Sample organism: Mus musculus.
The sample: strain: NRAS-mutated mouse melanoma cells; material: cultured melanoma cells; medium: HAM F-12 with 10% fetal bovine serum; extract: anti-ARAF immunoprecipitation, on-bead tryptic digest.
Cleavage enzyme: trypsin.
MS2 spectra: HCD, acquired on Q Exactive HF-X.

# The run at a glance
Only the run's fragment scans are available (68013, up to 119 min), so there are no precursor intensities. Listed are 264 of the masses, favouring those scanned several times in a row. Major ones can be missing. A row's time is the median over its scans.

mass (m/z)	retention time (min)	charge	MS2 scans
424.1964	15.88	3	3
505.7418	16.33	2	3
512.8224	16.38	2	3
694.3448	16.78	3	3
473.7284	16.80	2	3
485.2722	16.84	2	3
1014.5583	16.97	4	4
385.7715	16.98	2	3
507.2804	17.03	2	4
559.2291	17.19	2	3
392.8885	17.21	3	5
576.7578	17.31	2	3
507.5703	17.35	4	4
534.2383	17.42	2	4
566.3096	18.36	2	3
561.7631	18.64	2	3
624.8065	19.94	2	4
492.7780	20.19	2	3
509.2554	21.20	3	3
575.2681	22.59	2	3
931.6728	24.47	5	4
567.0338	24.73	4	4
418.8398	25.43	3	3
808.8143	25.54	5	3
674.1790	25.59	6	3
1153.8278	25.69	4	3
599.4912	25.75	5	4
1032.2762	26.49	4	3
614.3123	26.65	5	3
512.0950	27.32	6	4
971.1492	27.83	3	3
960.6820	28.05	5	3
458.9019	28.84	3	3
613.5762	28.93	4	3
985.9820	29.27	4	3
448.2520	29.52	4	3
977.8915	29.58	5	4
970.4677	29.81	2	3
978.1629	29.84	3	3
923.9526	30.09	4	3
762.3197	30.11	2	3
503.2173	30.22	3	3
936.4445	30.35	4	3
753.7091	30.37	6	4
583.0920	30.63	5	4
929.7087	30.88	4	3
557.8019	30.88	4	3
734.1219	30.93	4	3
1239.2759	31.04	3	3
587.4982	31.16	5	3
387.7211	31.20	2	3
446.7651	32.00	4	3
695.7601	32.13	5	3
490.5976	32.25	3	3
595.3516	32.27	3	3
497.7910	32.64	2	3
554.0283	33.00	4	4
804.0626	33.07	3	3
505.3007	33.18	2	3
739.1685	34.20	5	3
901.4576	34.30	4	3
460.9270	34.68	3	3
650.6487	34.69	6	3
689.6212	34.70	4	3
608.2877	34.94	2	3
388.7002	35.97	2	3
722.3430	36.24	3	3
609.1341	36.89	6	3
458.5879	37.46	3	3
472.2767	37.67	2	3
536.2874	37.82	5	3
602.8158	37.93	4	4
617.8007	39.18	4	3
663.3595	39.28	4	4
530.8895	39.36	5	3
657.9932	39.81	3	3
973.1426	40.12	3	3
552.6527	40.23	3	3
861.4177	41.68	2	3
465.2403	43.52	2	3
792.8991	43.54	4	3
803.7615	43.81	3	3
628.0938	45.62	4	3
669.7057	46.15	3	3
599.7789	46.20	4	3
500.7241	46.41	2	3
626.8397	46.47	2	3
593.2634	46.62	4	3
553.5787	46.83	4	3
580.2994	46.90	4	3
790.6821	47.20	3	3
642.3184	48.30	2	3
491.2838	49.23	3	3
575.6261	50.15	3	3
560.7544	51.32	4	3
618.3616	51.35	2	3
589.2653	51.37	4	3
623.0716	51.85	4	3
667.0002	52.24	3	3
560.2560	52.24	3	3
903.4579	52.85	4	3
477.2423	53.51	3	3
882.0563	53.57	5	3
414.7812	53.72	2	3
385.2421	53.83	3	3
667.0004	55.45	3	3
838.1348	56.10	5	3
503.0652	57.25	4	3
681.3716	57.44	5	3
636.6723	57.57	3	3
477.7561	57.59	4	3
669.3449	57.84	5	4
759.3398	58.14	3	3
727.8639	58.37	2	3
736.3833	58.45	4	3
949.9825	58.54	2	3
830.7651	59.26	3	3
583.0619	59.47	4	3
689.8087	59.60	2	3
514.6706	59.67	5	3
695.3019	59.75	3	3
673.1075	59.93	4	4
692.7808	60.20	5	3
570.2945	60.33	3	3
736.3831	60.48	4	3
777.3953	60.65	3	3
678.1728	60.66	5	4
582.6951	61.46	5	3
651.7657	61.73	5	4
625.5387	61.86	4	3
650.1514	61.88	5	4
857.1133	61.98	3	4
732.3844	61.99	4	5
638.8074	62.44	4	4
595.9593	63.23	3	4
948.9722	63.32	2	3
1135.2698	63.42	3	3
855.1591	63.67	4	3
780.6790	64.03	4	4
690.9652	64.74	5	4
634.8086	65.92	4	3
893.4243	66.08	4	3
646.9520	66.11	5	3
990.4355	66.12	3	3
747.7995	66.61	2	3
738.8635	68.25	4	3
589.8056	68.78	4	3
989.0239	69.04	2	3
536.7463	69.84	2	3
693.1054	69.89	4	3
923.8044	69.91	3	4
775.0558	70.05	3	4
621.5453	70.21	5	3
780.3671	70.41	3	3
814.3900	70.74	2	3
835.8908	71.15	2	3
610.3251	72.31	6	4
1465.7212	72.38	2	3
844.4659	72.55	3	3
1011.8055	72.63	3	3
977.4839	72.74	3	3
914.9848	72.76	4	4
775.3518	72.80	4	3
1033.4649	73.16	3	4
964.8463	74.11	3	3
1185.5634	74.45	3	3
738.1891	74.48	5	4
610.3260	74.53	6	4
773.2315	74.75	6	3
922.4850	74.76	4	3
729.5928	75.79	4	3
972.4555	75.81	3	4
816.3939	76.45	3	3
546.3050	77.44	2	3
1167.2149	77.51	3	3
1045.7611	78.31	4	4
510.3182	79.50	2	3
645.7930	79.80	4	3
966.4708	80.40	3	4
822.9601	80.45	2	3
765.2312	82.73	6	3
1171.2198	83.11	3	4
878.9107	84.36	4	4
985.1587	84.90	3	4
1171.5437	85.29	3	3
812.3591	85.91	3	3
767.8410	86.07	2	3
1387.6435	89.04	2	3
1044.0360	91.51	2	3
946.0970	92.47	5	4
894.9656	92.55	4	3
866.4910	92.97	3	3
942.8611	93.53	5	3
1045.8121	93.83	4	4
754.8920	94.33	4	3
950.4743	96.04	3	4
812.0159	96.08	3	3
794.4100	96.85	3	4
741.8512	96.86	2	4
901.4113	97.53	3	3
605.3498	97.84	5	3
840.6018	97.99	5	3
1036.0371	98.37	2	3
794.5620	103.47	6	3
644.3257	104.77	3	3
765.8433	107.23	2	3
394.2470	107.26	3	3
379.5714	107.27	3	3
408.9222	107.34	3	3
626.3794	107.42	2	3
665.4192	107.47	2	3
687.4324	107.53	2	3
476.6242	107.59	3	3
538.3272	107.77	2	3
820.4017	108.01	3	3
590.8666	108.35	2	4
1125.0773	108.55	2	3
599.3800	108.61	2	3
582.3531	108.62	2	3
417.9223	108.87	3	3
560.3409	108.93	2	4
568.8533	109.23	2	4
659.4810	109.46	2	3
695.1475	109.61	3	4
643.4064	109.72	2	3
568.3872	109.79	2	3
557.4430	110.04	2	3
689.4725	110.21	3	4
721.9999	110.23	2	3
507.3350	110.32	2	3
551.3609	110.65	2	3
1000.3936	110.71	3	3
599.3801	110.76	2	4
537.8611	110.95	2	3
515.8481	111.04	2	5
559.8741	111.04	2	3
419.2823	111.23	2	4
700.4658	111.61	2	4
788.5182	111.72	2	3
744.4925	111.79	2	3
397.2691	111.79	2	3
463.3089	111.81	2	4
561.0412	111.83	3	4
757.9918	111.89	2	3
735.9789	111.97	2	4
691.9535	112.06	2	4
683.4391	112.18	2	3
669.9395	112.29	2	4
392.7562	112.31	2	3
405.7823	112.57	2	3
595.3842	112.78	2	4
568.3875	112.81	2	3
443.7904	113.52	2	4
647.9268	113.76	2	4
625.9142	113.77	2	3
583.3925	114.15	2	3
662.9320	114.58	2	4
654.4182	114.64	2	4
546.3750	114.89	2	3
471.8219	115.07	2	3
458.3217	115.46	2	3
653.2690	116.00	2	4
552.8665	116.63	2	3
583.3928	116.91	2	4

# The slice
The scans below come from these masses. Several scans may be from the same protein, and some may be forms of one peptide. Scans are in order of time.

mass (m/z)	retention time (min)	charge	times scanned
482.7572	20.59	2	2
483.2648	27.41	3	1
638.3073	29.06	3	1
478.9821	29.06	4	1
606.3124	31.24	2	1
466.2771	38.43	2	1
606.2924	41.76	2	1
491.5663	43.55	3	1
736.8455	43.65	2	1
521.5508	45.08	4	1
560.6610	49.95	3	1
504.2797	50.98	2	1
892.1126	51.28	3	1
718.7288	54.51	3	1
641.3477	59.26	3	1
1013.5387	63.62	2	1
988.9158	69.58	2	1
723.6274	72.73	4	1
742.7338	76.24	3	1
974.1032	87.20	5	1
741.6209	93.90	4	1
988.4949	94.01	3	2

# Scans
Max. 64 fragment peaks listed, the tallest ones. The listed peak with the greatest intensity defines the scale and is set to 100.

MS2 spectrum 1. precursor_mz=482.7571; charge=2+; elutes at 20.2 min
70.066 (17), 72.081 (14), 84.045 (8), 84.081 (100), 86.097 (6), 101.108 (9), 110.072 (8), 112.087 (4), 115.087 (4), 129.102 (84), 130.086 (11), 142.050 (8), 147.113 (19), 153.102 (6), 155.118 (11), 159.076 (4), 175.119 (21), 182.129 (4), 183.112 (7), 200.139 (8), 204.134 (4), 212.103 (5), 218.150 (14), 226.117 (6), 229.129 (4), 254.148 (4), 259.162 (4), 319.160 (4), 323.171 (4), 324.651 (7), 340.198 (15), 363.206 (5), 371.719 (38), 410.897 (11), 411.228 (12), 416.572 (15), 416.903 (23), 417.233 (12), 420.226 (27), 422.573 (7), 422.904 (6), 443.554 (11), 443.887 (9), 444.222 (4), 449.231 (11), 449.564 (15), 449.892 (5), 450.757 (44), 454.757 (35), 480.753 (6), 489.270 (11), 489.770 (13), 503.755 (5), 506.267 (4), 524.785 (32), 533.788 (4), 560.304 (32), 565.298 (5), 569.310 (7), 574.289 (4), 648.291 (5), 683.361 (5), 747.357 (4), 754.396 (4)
Top hit: NRVMM[Oxidation]VAK
Estimated probability: 50%
Competing matches: NRVM[Oxidation]MVAK (confidence 40%)
Too few site-determining ions to place the modification firmly.
What each peak is (first sequence):
84.081: immonium K-NH3
129.102: y_1-H2O
450.757: prec-CH4SO++
147.113: y_1
72.081: immonium V
218.150: y_2
130.086: y_1-NH3
101.108: immonium K
200.139: y_2-H2O
324.651: b_5++
648.291: b_5
683.361: b_6-CH4SO
747.357: b_6
112.087: immonium R-NH3

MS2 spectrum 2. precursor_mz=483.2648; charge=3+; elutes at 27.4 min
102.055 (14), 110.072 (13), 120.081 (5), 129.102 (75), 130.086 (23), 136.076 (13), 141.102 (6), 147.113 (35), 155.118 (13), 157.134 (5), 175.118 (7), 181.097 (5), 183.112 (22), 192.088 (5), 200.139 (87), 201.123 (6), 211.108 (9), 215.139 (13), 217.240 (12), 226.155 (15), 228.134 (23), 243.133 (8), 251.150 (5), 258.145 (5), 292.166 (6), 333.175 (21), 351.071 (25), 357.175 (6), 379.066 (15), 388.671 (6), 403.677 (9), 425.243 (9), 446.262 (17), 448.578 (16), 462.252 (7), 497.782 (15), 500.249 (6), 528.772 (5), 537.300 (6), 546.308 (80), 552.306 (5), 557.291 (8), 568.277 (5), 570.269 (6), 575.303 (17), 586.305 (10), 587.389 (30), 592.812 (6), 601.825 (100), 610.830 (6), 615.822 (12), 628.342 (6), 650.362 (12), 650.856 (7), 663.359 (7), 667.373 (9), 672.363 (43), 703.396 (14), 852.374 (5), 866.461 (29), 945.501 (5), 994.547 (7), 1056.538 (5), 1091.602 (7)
Top hit: NLEPKYKELGEK
Estimated probability: 99%
What each peak is:
601.825: y_10-H2O++
200.139: a_2
546.308: y_9++
129.102: y_1-H2O
147.113: y_1
866.461: y_7
130.086: y_1-NH3
228.134: b_2
333.175: y_3
575.303: y_5
446.262: y_4
497.782: y_8++
226.155: int PK
703.396: y_6
102.055: immonium E
136.076: immonium Y
215.139: int LE-CO
211.108: b_2-NH3
667.373: y_11++
557.291: y_5-H2O
243.133: int LE
1091.602: y_9
994.547: y_8
357.175: b_3
292.166: int KY
610.830: y_10++
537.300: y_9-H2O++
258.145: y_2-H2O

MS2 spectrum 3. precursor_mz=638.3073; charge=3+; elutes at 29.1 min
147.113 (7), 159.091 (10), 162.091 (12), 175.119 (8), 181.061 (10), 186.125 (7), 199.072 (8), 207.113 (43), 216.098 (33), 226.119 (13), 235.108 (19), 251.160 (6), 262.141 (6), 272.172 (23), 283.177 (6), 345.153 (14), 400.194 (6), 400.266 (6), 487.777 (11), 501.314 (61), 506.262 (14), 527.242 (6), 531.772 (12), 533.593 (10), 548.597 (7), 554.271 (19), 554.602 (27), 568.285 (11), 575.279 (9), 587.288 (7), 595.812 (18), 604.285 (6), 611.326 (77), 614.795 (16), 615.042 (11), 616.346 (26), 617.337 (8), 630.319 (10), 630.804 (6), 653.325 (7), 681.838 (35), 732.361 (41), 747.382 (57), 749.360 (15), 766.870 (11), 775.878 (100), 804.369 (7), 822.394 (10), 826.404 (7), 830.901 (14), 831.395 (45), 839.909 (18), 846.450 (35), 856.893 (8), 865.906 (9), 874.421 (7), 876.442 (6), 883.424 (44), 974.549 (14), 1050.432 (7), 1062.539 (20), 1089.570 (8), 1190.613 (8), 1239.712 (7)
Top hit: FSQSTGDTDKVMDTKPR
Estimated probability: 99%
What each peak is:
775.878: y_14++
501.314: y_4
747.382: y_6
831.395: y_15-NH3++
883.424: y_16++
207.113: a_2
732.361: y_13++
681.838: y_12++
846.450: y_7
216.098: int SQ
616.346: y_5
272.172: y_2
235.108: b_2
839.909: y_15++
595.812: y_10++
830.901: y_15-H2O++
345.153: b_3-H2O
974.549: y_8
766.870: y_14-H2O++
487.777: y_8++
175.119: y_1
1190.613: y_10
1089.570: y_9
653.325: y_11++
1050.432: b_10-NH3
874.421: y_16-H2O++
400.266: y_3
251.160: y_4++

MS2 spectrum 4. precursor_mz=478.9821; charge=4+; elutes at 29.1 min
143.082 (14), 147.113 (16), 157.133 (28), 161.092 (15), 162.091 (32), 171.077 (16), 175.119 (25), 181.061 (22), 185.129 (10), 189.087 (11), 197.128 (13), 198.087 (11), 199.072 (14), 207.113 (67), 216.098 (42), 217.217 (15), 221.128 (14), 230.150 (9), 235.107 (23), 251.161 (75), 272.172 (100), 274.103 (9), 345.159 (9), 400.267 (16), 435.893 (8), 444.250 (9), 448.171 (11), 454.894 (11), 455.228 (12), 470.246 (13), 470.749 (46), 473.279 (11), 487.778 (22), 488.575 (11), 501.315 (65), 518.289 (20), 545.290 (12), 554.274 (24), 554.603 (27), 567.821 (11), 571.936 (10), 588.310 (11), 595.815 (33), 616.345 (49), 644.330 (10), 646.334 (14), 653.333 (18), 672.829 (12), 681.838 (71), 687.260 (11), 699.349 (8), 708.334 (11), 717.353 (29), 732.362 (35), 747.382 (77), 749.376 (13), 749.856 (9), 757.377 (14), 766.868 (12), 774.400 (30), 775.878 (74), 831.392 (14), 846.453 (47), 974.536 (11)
Same neutral mass as scan 3, at another charge and at about the same time. The peaks in common include scan 3's y_6, y_7, y_8++, y_10++, y_11++, y_12++, y_13++ and y_14++.
Top hit: FSQSTGDTDKVMDTKPR
Estimated probability: 99%
What each peak is:
272.172: y_2
747.382: y_6
251.161: y_4++
775.878: y_14++
681.838: y_12++
207.113: a_2
501.315: y_4
616.345: y_5
846.453: y_7
216.098: int SQ
732.362: y_13++
595.815: y_10++
175.119: y_1
235.107: b_2
487.778: y_8++
653.333: y_11++
400.267: y_3
171.077: int ST-H2O
161.092: int ST-CO
831.392: y_15-NH3++
672.829: y_12-H2O++
766.868: y_14-H2O++
545.290: y_9++
455.228: y_12+++ M+1
198.087: int SQ-H2O
488.575: y_13+++
189.087: int ST
454.894: y_12+++
274.103: int TGD
230.150: int TK
345.159: b_3-H2O

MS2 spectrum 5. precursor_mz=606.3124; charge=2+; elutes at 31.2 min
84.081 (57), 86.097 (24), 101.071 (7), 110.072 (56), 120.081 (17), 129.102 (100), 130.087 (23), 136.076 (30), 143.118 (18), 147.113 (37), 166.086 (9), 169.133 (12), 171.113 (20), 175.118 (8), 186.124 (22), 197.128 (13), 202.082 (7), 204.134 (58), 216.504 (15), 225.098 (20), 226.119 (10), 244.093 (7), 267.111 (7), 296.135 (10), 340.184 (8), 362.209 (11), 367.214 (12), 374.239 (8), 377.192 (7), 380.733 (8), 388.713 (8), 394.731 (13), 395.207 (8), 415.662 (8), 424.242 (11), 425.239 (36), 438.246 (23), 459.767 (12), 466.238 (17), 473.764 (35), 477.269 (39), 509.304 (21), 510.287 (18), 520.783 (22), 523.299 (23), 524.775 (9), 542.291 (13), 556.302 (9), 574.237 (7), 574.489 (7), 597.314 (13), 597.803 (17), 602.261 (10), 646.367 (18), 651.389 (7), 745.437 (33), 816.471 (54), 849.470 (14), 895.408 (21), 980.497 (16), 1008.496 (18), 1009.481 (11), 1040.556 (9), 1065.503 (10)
Top hit: YGFREGQGLGK
Estimated probability: 99%
What each peak is:
129.102: y_1-H2O
204.134: y_2
84.081: immonium K-NH3
147.113: y_1
136.076: immonium Y
86.097: immonium L/I
130.087: y_1-NH3
186.124: y_2-H2O
895.408: b_8
1008.496: b_9
120.081: immonium F
597.803: prec-NH3++
980.497: a_9
597.314: prec-H2O++
542.291: y_6-NH3
1065.503: b_10
524.775: y_10++
374.239: y_4
101.071: immonium Q

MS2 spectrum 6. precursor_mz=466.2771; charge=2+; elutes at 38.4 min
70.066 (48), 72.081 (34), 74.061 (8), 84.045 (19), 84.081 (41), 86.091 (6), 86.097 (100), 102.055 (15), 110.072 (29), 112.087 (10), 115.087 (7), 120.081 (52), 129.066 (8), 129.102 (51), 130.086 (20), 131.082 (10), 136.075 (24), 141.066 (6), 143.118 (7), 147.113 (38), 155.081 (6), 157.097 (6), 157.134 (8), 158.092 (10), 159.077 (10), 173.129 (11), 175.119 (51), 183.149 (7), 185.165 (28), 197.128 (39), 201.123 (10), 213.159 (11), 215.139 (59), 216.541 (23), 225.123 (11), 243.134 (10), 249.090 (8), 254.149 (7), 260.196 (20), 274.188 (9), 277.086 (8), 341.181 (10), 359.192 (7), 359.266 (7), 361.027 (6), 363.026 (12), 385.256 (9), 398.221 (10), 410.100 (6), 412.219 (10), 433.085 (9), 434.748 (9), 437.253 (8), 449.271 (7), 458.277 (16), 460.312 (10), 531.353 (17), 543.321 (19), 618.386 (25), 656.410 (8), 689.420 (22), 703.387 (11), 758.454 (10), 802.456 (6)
Top hit: ELASATVIK
Estimated probability: 99%
What each peak is:
86.097: immonium L/I
215.139: a_2
129.102: y_1-H2O
84.081: immonium K-NH3
147.113: y_1
72.081: immonium V
618.386: y_6
689.420: y_7
130.086: y_1-NH3
260.196: y_2
84.045: immonium E-H2O
531.353: y_5
102.055: a_1
225.123: b_2-H2O
460.312: y_4
243.134: b_2
74.061: immonium T
359.266: y_3
359.192: int SATV

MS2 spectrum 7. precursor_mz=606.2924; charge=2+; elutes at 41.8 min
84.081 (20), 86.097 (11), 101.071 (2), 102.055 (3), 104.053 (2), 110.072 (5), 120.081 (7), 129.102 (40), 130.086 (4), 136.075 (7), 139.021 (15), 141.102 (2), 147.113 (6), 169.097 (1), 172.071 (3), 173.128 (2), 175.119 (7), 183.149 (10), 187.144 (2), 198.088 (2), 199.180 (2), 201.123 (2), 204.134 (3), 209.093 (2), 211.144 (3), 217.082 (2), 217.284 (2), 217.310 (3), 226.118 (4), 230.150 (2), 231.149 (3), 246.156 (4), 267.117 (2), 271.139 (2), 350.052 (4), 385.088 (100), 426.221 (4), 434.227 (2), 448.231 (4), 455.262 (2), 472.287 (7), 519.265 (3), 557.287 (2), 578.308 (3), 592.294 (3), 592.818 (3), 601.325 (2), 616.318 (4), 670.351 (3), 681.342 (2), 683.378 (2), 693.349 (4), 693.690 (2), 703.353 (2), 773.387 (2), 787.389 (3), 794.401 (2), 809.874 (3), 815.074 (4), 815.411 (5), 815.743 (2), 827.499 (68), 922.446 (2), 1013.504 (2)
Top hit: NGVM[Oxidation]DTVQFGK
Estimated probability: 40%
What each peak is:
129.102: y_1-H2O
84.081: immonium K-NH3
120.081: immonium F
147.113: y_1
130.086: y_1-NH3
204.134: y_2
172.071: b_2
271.139: b_3
101.071: immonium Q
104.053: immonium M
794.401: y_7

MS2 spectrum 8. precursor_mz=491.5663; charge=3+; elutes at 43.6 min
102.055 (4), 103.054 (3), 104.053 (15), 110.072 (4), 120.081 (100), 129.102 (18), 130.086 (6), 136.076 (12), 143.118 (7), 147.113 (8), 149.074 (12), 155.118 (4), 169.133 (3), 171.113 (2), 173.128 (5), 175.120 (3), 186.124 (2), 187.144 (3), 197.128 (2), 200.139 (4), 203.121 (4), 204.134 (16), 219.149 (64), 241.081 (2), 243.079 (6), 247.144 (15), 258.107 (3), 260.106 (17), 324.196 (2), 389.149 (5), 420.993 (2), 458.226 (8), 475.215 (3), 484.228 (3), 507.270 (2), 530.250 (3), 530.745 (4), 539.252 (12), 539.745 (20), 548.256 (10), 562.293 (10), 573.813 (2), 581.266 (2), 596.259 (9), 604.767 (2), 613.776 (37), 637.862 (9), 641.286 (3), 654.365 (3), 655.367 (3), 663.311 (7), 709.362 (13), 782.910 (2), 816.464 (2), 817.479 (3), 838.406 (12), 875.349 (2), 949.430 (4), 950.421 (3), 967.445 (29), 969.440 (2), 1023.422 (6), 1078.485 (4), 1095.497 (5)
Top hit: FVMQEEFSRDGK
Estimated probability: 99%
What each peak is:
120.081: immonium F
219.149: a_2
613.776: y_10++
967.445: y_8
539.745: y_9-NH3++
129.102: y_1-H2O
260.106: int MQ
204.134: y_2
104.053: immonium M
247.144: b_2
709.362: y_6
539.252: y_9-H2O++
838.406: y_7
562.293: y_5
548.256: y_9++
147.113: y_1
663.311: y_11++
130.086: y_1-NH3
1095.497: y_9
389.149: int MQE
949.430: y_8-H2O
1078.485: y_9-NH3
102.055: immonium E
950.421: y_8-NH3
484.228: y_8++
258.107: int QE
186.124: y_2-H2O
604.767: y_10-H2O++

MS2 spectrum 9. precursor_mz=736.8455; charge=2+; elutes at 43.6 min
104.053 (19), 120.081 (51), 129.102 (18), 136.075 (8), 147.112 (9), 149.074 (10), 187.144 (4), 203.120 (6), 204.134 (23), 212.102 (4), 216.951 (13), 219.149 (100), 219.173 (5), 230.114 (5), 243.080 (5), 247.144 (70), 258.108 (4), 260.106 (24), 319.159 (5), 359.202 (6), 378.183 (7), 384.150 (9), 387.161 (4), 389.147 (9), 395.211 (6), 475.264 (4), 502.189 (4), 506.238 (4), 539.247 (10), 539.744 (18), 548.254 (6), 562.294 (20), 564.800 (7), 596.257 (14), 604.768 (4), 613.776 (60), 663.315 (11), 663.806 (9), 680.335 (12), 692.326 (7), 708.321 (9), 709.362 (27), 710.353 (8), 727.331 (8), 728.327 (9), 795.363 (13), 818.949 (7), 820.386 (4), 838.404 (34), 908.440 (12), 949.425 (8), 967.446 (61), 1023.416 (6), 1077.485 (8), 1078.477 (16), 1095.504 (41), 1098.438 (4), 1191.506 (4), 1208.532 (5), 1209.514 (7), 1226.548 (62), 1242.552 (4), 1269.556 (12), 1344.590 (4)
Same neutral mass as scan 8, in a different charge state and at about the same time. Shared peaks include scan 8's y_5, y_6, y_7, y_8, y_9, y_9++, y_10++ and y_11++.
Top hit: FVMQEEFSRDGK
Estimated probability: 99%
What each peak is:
219.149: a_2
247.144: b_2
1226.548: y_10
967.446: y_8
613.776: y_10++
120.081: immonium F
1095.504: y_9
838.404: y_7
709.362: y_6
260.106: int MQ
204.134: y_2
562.294: y_5
104.053: immonium M
129.102: y_1-H2O
539.744: y_9-NH3++
1078.477: y_9-NH3
1269.556: b_10
663.315: y_11++
539.247: y_9-H2O++
147.112: y_1
389.147: int MQE
728.327: prec-NH3++
1077.485: y_9-H2O
378.183: b_3
1209.514: y_10-NH3
548.254: y_9++
230.114: int QE-CO
1208.532: y_10-H2O
319.159: y_3
506.238: b_4
475.264: y_4
820.386: y_7-H2O
604.768: y_10-H2O++
258.108: int QE

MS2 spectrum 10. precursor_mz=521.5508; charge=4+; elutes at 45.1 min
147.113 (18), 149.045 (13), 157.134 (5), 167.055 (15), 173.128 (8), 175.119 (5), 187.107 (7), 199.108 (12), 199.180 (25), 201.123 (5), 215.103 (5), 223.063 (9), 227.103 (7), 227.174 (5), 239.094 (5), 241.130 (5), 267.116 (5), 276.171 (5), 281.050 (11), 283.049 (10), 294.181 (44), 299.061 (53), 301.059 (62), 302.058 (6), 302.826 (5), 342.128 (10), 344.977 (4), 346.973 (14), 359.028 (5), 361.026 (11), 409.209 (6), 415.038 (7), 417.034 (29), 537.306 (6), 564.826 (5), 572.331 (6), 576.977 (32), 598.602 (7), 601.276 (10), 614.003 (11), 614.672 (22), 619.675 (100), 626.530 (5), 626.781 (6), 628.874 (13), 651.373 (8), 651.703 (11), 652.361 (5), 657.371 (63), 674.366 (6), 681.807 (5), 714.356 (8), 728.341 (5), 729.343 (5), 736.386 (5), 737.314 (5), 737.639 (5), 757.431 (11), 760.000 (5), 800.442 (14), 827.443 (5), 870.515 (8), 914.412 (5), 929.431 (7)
Top hit: IITRPMDLQTLRENVRK
Estimated probability: 90%
What each peak is:
619.675: y_15+++
657.371: y_16+++
199.180: a_2
147.113: y_1
800.442: y_13++
628.874: y_10++
572.331: y_9++
227.174: b_2
827.443: b_7

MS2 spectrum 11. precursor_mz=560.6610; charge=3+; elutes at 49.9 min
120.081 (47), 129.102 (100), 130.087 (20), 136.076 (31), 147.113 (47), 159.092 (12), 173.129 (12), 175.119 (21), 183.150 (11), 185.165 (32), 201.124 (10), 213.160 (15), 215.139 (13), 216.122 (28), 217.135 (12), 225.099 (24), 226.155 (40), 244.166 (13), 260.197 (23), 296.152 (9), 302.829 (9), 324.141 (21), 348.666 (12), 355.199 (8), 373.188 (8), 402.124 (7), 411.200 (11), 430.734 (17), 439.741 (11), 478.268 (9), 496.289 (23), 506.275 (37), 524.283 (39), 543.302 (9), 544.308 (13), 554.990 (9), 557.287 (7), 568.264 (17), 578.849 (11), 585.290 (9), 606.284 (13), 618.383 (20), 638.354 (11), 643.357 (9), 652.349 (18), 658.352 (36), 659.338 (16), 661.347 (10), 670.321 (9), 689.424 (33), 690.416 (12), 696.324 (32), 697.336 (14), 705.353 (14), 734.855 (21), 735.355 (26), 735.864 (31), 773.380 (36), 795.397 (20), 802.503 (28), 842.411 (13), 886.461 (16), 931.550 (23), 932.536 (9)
Against scan 6, the neutral mass is about 748.42 Da heavier. Recurring here: that scan's y_1, y_2, y_6 and y_7.
Top hit: HSVSLPKELASATVIK
Estimated probability: 99%
What each peak is:
129.102: y_1-H2O
147.113: y_1
524.283: b_5
506.275: b_5-H2O
689.424: y_7
802.503: y_8
225.099: b_2
496.289: a_5
931.550: y_9
260.197: y_2
130.087: y_1-NH3
618.383: y_6
652.349: b_13-H2O++
430.734: b_8-H2O++
578.849: y_11++
439.741: b_8++
411.200: b_4
554.990: prec-NH3+++
355.199: int PKE

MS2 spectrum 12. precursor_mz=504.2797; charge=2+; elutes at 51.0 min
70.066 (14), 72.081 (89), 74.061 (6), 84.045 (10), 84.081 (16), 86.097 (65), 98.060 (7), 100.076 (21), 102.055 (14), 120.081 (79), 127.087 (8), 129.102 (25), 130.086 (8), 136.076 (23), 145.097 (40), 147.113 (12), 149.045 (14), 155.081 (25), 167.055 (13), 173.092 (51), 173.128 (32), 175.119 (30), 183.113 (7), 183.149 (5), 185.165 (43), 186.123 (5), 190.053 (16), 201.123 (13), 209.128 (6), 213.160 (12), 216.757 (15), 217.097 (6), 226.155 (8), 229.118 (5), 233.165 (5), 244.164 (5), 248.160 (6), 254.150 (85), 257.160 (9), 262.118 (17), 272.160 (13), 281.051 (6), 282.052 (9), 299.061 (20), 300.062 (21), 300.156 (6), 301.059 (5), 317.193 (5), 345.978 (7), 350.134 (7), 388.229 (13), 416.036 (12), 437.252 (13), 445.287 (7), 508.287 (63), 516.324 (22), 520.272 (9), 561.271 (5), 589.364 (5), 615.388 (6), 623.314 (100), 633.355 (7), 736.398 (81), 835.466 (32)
Top hit: ATVIDAYVR
Estimated probability: 99%
What each peak is:
623.314: y_5
72.081: immonium V
254.150: b_3-H2O
736.398: y_6
86.097: immonium L/I
508.287: y_4
173.092: b_2
185.165: int VI-CO
145.097: a_2
835.466: y_7
173.128: int TV-CO
175.119: y_1
155.081: b_2-H2O
136.076: immonium Y
437.252: y_3
272.160: b_3
201.123: int TV
213.160: int VI
257.160: y_2-NH3
350.134: int DAY
183.113: int TV-H2O
300.156: int IDA
74.061: immonium T
244.164: a_3
229.118: int ID

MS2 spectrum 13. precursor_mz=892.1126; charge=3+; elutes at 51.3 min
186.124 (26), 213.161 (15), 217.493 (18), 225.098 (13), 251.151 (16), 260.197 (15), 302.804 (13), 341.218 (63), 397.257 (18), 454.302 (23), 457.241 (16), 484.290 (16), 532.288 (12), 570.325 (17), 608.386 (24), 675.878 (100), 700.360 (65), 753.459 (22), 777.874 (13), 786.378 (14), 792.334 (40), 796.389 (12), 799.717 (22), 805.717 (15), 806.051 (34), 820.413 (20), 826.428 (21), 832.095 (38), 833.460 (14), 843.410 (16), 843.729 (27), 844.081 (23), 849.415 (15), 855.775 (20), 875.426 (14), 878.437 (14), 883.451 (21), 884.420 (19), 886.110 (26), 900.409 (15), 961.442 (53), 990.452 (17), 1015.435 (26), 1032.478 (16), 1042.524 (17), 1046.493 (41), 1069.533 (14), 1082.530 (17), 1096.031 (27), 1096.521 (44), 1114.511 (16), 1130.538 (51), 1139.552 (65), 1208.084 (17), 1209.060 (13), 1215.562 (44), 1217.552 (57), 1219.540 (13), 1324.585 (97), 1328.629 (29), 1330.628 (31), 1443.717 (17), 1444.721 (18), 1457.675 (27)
Top hit: IFRDGEEAGAYDGPRTADGIVSHLK
Estimated probability: 90%
What each peak is:
675.878: y_13++
1324.585: b_12
1139.552: b_22++
961.442: b_18++
1130.538: b_22-H2O++
1046.493: b_10
1096.031: b_21++
886.110: prec-H2O+++
753.459: y_7
397.257: y_3
1208.084: b_23++
484.290: y_4
260.197: y_2
532.288: b_4
Probably co-isolated: IVQLLGQNEVDYHQK (2+), giving b_2 213.161, b_3 341.218, b_4 454.302, y_8 1032.478, y_10 1217.552

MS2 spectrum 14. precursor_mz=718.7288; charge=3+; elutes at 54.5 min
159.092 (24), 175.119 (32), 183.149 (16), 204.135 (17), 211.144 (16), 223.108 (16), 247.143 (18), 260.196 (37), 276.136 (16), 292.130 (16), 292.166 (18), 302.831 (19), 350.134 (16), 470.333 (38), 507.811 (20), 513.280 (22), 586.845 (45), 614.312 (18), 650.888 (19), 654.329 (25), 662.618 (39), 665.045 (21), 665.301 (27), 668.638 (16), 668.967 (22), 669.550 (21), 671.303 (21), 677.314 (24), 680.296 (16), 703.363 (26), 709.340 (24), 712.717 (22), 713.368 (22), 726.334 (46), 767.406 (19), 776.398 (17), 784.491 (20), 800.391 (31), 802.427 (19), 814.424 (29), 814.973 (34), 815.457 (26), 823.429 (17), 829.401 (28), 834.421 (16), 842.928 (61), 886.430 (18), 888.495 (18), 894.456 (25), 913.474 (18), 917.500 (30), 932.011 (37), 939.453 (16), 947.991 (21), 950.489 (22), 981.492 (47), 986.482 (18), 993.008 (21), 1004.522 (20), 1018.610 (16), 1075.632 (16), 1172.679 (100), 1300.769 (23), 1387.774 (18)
Top hit: KYSFGALSQPGPHSVQPLLK
Estimated probability: 98%
What each peak is:
1172.679: y_11
842.928: b_16++
586.845: y_11++
470.333: y_4
260.196: y_2
932.011: y_18++
814.973: y_16++
654.329: b_6
712.717: prec-H2O+++
947.991: b_18++
784.491: y_7
1004.522: b_19++
767.406: b_7
292.166: b_2
1387.774: y_13
888.495: y_17++
276.136: int FGA
292.130: int SFG
1075.632: y_10
834.421: b_16-NH3++
1018.610: y_9

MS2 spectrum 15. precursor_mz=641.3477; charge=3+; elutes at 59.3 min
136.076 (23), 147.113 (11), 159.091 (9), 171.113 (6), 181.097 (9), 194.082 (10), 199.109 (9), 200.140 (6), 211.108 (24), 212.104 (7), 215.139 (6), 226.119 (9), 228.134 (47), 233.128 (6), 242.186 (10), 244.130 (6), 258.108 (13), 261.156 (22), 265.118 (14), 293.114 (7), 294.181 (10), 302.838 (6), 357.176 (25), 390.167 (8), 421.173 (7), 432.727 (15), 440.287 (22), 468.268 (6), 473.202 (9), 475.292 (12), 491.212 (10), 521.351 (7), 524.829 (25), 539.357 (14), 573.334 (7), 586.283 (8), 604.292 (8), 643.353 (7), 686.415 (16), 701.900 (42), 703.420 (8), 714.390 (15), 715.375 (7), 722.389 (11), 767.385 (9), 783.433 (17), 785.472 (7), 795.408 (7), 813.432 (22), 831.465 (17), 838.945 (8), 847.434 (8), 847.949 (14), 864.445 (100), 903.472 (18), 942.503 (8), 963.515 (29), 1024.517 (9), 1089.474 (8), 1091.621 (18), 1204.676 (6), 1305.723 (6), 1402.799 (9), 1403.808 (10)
Top hit: VQEYPTLKVPYETLNK
Estimated probability: 99%
What each peak is:
864.445: y_7
228.134: b_2
701.900: y_12++
963.515: y_8
357.176: b_3
211.108: b_2-NH3
136.076: immonium Y
261.156: y_2
440.287: int PTLK
1091.621: y_9
903.472: y_15-NH3++
783.433: y_13++
432.727: y_7++
539.357: int PTLKV
847.949: y_14++
265.118: int EY-CO
258.108: int QE
475.292: y_4
147.113: y_1
242.186: int LK
491.212: int EYPT
1403.808: y_12 M+1
1402.799: y_12
181.097: int PT-H2O
199.109: int PT
767.385: y_6
390.167: int EYP
942.503: b_8-NH3
838.945: y_14-H2O++
293.114: int EY
715.375: b_12-H2O++
421.173: int QEY
244.130: y_2-NH3
200.140: a_2
215.139: int TL
171.113: int PT-CO

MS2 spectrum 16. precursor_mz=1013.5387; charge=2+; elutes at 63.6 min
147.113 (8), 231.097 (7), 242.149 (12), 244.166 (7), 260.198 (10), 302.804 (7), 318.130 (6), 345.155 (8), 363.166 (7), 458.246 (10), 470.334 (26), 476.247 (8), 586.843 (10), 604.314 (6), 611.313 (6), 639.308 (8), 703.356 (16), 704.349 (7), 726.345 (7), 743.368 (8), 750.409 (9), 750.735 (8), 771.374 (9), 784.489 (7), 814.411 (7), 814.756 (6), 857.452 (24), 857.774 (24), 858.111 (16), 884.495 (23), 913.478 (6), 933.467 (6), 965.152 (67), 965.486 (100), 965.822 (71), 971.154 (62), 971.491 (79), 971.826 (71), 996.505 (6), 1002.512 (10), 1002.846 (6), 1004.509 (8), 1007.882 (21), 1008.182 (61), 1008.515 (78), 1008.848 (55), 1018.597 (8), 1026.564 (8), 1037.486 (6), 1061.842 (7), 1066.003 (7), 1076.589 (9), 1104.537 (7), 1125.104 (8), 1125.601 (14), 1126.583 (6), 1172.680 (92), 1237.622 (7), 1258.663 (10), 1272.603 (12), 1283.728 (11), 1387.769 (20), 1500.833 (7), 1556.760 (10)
Compared with scan 14, this peptide measures about 128.10 Da lighter. The peaks in common include scan 14's y_2, y_4, y_7, y_9, y_11, y_11++ and y_13. Shifted by that mass: that scan's b_7 to 639.308 (b_6 here).
Top hit: YSFGALSQPGPHSVQPLLK
Estimated probability: 99%
What each peak is:
1172.680: y_11
470.334: y_4
1387.769: y_13
1283.728: y_12-NH3
586.843: y_11++
1556.760: b_15
260.198: y_2
147.113: y_1
1018.597: y_9
639.308: b_6
784.489: y_7
1500.833: y_14
726.345: b_7

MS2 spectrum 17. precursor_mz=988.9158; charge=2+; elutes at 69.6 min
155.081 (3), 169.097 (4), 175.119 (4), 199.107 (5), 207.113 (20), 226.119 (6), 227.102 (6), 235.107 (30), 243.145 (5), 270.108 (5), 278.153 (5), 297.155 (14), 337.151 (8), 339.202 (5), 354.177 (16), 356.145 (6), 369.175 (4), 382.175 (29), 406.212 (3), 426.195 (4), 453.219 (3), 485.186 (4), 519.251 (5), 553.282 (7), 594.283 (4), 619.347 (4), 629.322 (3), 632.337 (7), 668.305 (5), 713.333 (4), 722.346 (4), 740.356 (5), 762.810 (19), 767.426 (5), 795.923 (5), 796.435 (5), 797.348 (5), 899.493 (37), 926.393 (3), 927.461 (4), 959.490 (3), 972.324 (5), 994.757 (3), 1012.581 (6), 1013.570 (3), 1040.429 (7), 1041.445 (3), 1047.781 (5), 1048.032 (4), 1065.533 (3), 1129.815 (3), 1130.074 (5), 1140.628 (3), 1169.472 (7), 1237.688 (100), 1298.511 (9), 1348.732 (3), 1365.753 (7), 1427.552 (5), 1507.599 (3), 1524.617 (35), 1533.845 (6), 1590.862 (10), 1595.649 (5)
Top hit: SFFAPEEENEEDFQMK
Estimated probability: 99%
What each peak is:
1524.617: y_12
235.107: b_2
382.175: b_3
207.113: a_2
762.810: y_12++
354.177: a_3
1298.511: y_10
553.282: y_4
1040.429: y_8
1169.472: y_9
356.145: int PEE
668.305: y_5
797.348: y_6
278.153: y_2
1595.649: y_13
1427.552: y_11
485.186: int PEEE
926.393: y_7
453.219: b_4
406.212: y_3
1507.599: y_12-NH3
Probably co-isolated: EASVGPAQPQLPAVLQESR (2+), giving y_1 175.119, y_4 519.251, y_5 632.337, b_8 740.356, y_8 899.493, y_9 1012.581, y_10 1140.628, y_11 1237.688, y_12 1365.753, y_14 1533.845, y_15 1590.862

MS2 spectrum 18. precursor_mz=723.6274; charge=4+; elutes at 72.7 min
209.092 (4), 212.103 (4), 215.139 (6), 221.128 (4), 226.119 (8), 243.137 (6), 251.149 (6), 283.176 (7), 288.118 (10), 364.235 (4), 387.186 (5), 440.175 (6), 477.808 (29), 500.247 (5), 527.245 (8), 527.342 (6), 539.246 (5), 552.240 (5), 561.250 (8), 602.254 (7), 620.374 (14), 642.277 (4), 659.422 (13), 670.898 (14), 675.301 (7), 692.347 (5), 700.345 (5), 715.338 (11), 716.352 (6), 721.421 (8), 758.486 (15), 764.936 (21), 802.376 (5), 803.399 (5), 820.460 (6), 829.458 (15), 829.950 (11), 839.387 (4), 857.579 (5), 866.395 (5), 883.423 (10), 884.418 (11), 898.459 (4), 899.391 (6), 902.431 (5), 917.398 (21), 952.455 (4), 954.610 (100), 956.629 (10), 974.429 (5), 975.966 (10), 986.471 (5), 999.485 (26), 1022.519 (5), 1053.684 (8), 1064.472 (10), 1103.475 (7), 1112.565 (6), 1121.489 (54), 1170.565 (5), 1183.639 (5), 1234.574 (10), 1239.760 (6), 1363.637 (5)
Top hit: TFSHELSDFGLESTTGEVPVVAIRTAK
Estimated probability: 99%
What each peak is:
954.610: y_9
1121.489: b_10
477.808: y_9++
764.936: y_15++
917.398: b_8
829.458: y_16++
758.486: y_7
670.898: y_13++
620.374: y_12++
659.422: y_6
715.338: b_6
1234.574: b_11
288.118: int TGE
1064.472: b_9
1053.684: y_10
561.250: b_10++
721.421: y_14++
1103.475: b_10-H2O
602.254: b_5
527.342: y_10++
820.460: y_16-H2O++
899.391: b_8-H2O
802.376: b_7
387.186: int GLES
552.240: b_10-H2O++
221.128: a_2

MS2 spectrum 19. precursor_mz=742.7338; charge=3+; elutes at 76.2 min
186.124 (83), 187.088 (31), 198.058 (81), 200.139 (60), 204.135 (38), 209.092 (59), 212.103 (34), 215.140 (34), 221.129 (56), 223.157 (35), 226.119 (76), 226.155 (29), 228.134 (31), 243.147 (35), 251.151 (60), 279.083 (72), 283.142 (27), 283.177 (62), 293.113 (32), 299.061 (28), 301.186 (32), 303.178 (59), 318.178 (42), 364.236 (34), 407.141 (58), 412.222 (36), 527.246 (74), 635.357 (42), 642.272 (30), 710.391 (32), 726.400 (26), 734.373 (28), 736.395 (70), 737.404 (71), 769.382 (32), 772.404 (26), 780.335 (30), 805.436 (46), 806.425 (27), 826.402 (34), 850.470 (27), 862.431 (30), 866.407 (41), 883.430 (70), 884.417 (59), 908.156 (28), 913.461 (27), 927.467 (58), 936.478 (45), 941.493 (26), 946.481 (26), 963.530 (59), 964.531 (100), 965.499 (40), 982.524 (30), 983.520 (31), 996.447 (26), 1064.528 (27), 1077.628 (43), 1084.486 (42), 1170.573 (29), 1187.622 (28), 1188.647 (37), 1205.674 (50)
Top hit: no peptide assigned

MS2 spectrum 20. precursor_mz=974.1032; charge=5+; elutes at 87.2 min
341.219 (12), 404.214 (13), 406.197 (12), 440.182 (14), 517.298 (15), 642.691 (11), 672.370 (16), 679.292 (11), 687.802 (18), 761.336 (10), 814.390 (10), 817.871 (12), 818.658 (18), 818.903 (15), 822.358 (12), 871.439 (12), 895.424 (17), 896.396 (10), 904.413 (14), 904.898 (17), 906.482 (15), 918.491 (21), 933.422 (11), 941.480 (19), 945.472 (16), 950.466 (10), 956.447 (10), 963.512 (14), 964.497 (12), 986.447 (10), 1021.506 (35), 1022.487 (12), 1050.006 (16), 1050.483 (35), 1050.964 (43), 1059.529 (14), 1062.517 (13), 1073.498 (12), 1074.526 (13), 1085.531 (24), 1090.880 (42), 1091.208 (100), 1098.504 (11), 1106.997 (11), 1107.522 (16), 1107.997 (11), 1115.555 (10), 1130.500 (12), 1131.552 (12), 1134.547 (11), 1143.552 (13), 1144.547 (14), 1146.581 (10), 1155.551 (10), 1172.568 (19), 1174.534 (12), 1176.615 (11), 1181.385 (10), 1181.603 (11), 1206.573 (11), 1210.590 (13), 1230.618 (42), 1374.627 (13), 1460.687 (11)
Top hit: no confident match

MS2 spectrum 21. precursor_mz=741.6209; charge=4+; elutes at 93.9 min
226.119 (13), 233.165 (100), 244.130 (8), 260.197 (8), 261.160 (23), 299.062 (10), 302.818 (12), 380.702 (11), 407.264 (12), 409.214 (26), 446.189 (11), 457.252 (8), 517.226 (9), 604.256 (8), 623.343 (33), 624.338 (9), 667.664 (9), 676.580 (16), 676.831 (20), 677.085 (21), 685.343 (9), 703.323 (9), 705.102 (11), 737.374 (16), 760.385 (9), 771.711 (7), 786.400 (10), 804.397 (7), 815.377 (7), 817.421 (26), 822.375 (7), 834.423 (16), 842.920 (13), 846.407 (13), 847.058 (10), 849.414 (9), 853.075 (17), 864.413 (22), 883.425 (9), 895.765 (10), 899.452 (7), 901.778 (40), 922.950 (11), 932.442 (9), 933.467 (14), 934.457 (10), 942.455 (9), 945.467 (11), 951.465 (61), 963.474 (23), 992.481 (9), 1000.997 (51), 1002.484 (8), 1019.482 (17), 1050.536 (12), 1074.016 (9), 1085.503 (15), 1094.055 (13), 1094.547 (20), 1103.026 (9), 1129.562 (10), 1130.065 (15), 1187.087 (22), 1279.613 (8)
Top hit: FISDKDASVVGFFRDLFSDGHSEFLK
Estimated probability: 99%
What each peak is:
233.165: a_2
951.465: y_16++
1000.997: y_17++
901.778: y_24+++
623.343: y_5
409.214: y_7++
817.421: y_7
261.160: b_2
963.474: b_9
1187.087: y_21++
864.413: b_8
677.085: y_24++++ M+2
676.831: y_24++++ M+1
1019.482: y_9
853.075: b_23+++
737.374: prec-NH3++++
834.423: y_22+++
676.580: y_24++++
1130.065: y_20++ M+1
1094.055: y_19++
842.920: b_15++
846.407: b_8-H2O
407.264: y_3
1050.536: y_18++
446.189: int SDKD
922.950: y_15++
945.467: b_9-H2O
380.702: y_6++
1129.562: y_20++
760.385: y_6
932.442: y_8
849.414: y_14++
1074.016: b_19++
992.481: y_17-NH3++
667.664: y_17+++
942.455: y_16-H2O++
1279.613: y_11
244.130: int DK
260.197: y_2
899.452: b_16++

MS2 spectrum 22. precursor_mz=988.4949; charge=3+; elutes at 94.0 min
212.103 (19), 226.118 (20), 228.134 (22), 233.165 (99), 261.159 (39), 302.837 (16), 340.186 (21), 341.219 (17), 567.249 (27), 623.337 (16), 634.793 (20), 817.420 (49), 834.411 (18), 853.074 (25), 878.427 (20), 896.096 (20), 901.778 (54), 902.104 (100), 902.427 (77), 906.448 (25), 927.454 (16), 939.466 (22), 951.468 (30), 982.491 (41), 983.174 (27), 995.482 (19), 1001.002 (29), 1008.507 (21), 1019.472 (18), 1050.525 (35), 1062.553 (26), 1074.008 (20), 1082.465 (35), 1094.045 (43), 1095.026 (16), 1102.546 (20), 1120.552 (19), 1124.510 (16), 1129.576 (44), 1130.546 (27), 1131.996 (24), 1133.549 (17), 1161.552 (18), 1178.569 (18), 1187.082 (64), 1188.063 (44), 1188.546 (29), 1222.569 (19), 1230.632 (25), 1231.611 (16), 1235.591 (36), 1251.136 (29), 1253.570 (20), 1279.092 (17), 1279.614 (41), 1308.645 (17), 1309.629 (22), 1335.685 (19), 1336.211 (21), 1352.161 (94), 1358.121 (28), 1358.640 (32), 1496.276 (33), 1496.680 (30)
The same neutral mass as scan 21, at another charge and at about the same time. The peaks in common include scan 21's y_11, y_16++, y_17++, y_18++, y_19++, y_20++, y_21++ and y_24+++.
Top hit: FISDKDASVVGFFRDLFSDGHSEFLK
Estimated probability: 99%
What each peak is:
902.104: y_24+++ M+1
233.165: a_2
1352.161: y_24++
1187.082: y_21++
901.778: y_24+++
817.420: y_7
1129.576: y_20++
1094.045: y_19++
982.491: prec-H2O+++
1279.614: y_11
261.159: b_2
1050.525: y_18++
951.468: y_16++
1251.136: y_22++
1001.002: y_17++
1062.553: b_10
939.466: y_25+++
1074.008: b_19++
1102.546: b_20++
1120.552: y_20-H2O++
834.411: b_15-NH3++
1019.472: y_9
1178.569: y_21-NH3++
1308.645: y_23++
1279.092: b_23++
623.337: y_5

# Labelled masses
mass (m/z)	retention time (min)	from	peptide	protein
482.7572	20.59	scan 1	NRVMM[Oxidation]VAK (site uncertain)	Pdia3
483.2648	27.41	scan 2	NLEPKYKELGEK	Pdia3
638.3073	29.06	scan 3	FSQSTGDTDKVMDTKPR	Taf1
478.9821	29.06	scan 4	FSQSTGDTDKVMDTKPR	Taf1
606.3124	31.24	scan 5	YGFREGQGLGK	Rbm17
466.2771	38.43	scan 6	ELASATVIK	Apool
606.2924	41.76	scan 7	NGVM[Oxidation]DTVQFGK (only a guess)	Apool, if the peptide is right
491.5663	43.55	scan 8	FVMQEEFSRDGK	Pdia3
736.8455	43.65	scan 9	FVMQEEFSRDGK	Pdia3
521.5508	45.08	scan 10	IITRPMDLQTLRENVRK	Taf1
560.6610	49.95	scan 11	HSVSLPKELASATVIK	Apool
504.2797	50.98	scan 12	ATVIDAYVR	Taf1
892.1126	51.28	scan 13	IFRDGEEAGAYDGPRTADGIVSHLK	Pdia3
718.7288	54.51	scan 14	KYSFGALSQPGPHSVQPLLK	Taf1
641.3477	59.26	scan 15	VQEYPTLKVPYETLNK	Maea
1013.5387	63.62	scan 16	YSFGALSQPGPHSVQPLLK	Taf1
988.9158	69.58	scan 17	SFFAPEEENEEDFQMK	Taf1
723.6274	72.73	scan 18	TFSHELSDFGLESTTGEVPVVAIRTAK	Pdia3
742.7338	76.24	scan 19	unassigned	-
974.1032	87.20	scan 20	unassigned	-
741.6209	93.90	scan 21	FISDKDASVVGFFRDLFSDGHSEFLK	Pdia3
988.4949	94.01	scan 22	FISDKDASVVGFFRDLFSDGHSEFLK	Pdia3

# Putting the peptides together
- Scans 1, 2, 8, 9, 13, 18, 21 and 22: 6 peptides of Protein disulfide-isomerase A3 (Pdia3, P27773). These scans cover residues 105-129, 148-173, 281-288, 306-332, 336-347 and 411-422 of its 505 residues.
- Scans 3, 4, 10, 12, 14, 16 and 17: 6 peptides of Transcription initiation factor TFIID subunit 1 (Taf1, Q80UV9). These scans cover residues 342-358, 643-662, 928-943, 1209-1217 and 1441-1457 of its 1891 residues.
- Scans 6 and 11: 2 peptides of MICOS complex subunit Mic27 (Apool, Q78IK4). These scans cover residues 216-231 of its 265 residues. Scan 7 may belong here too.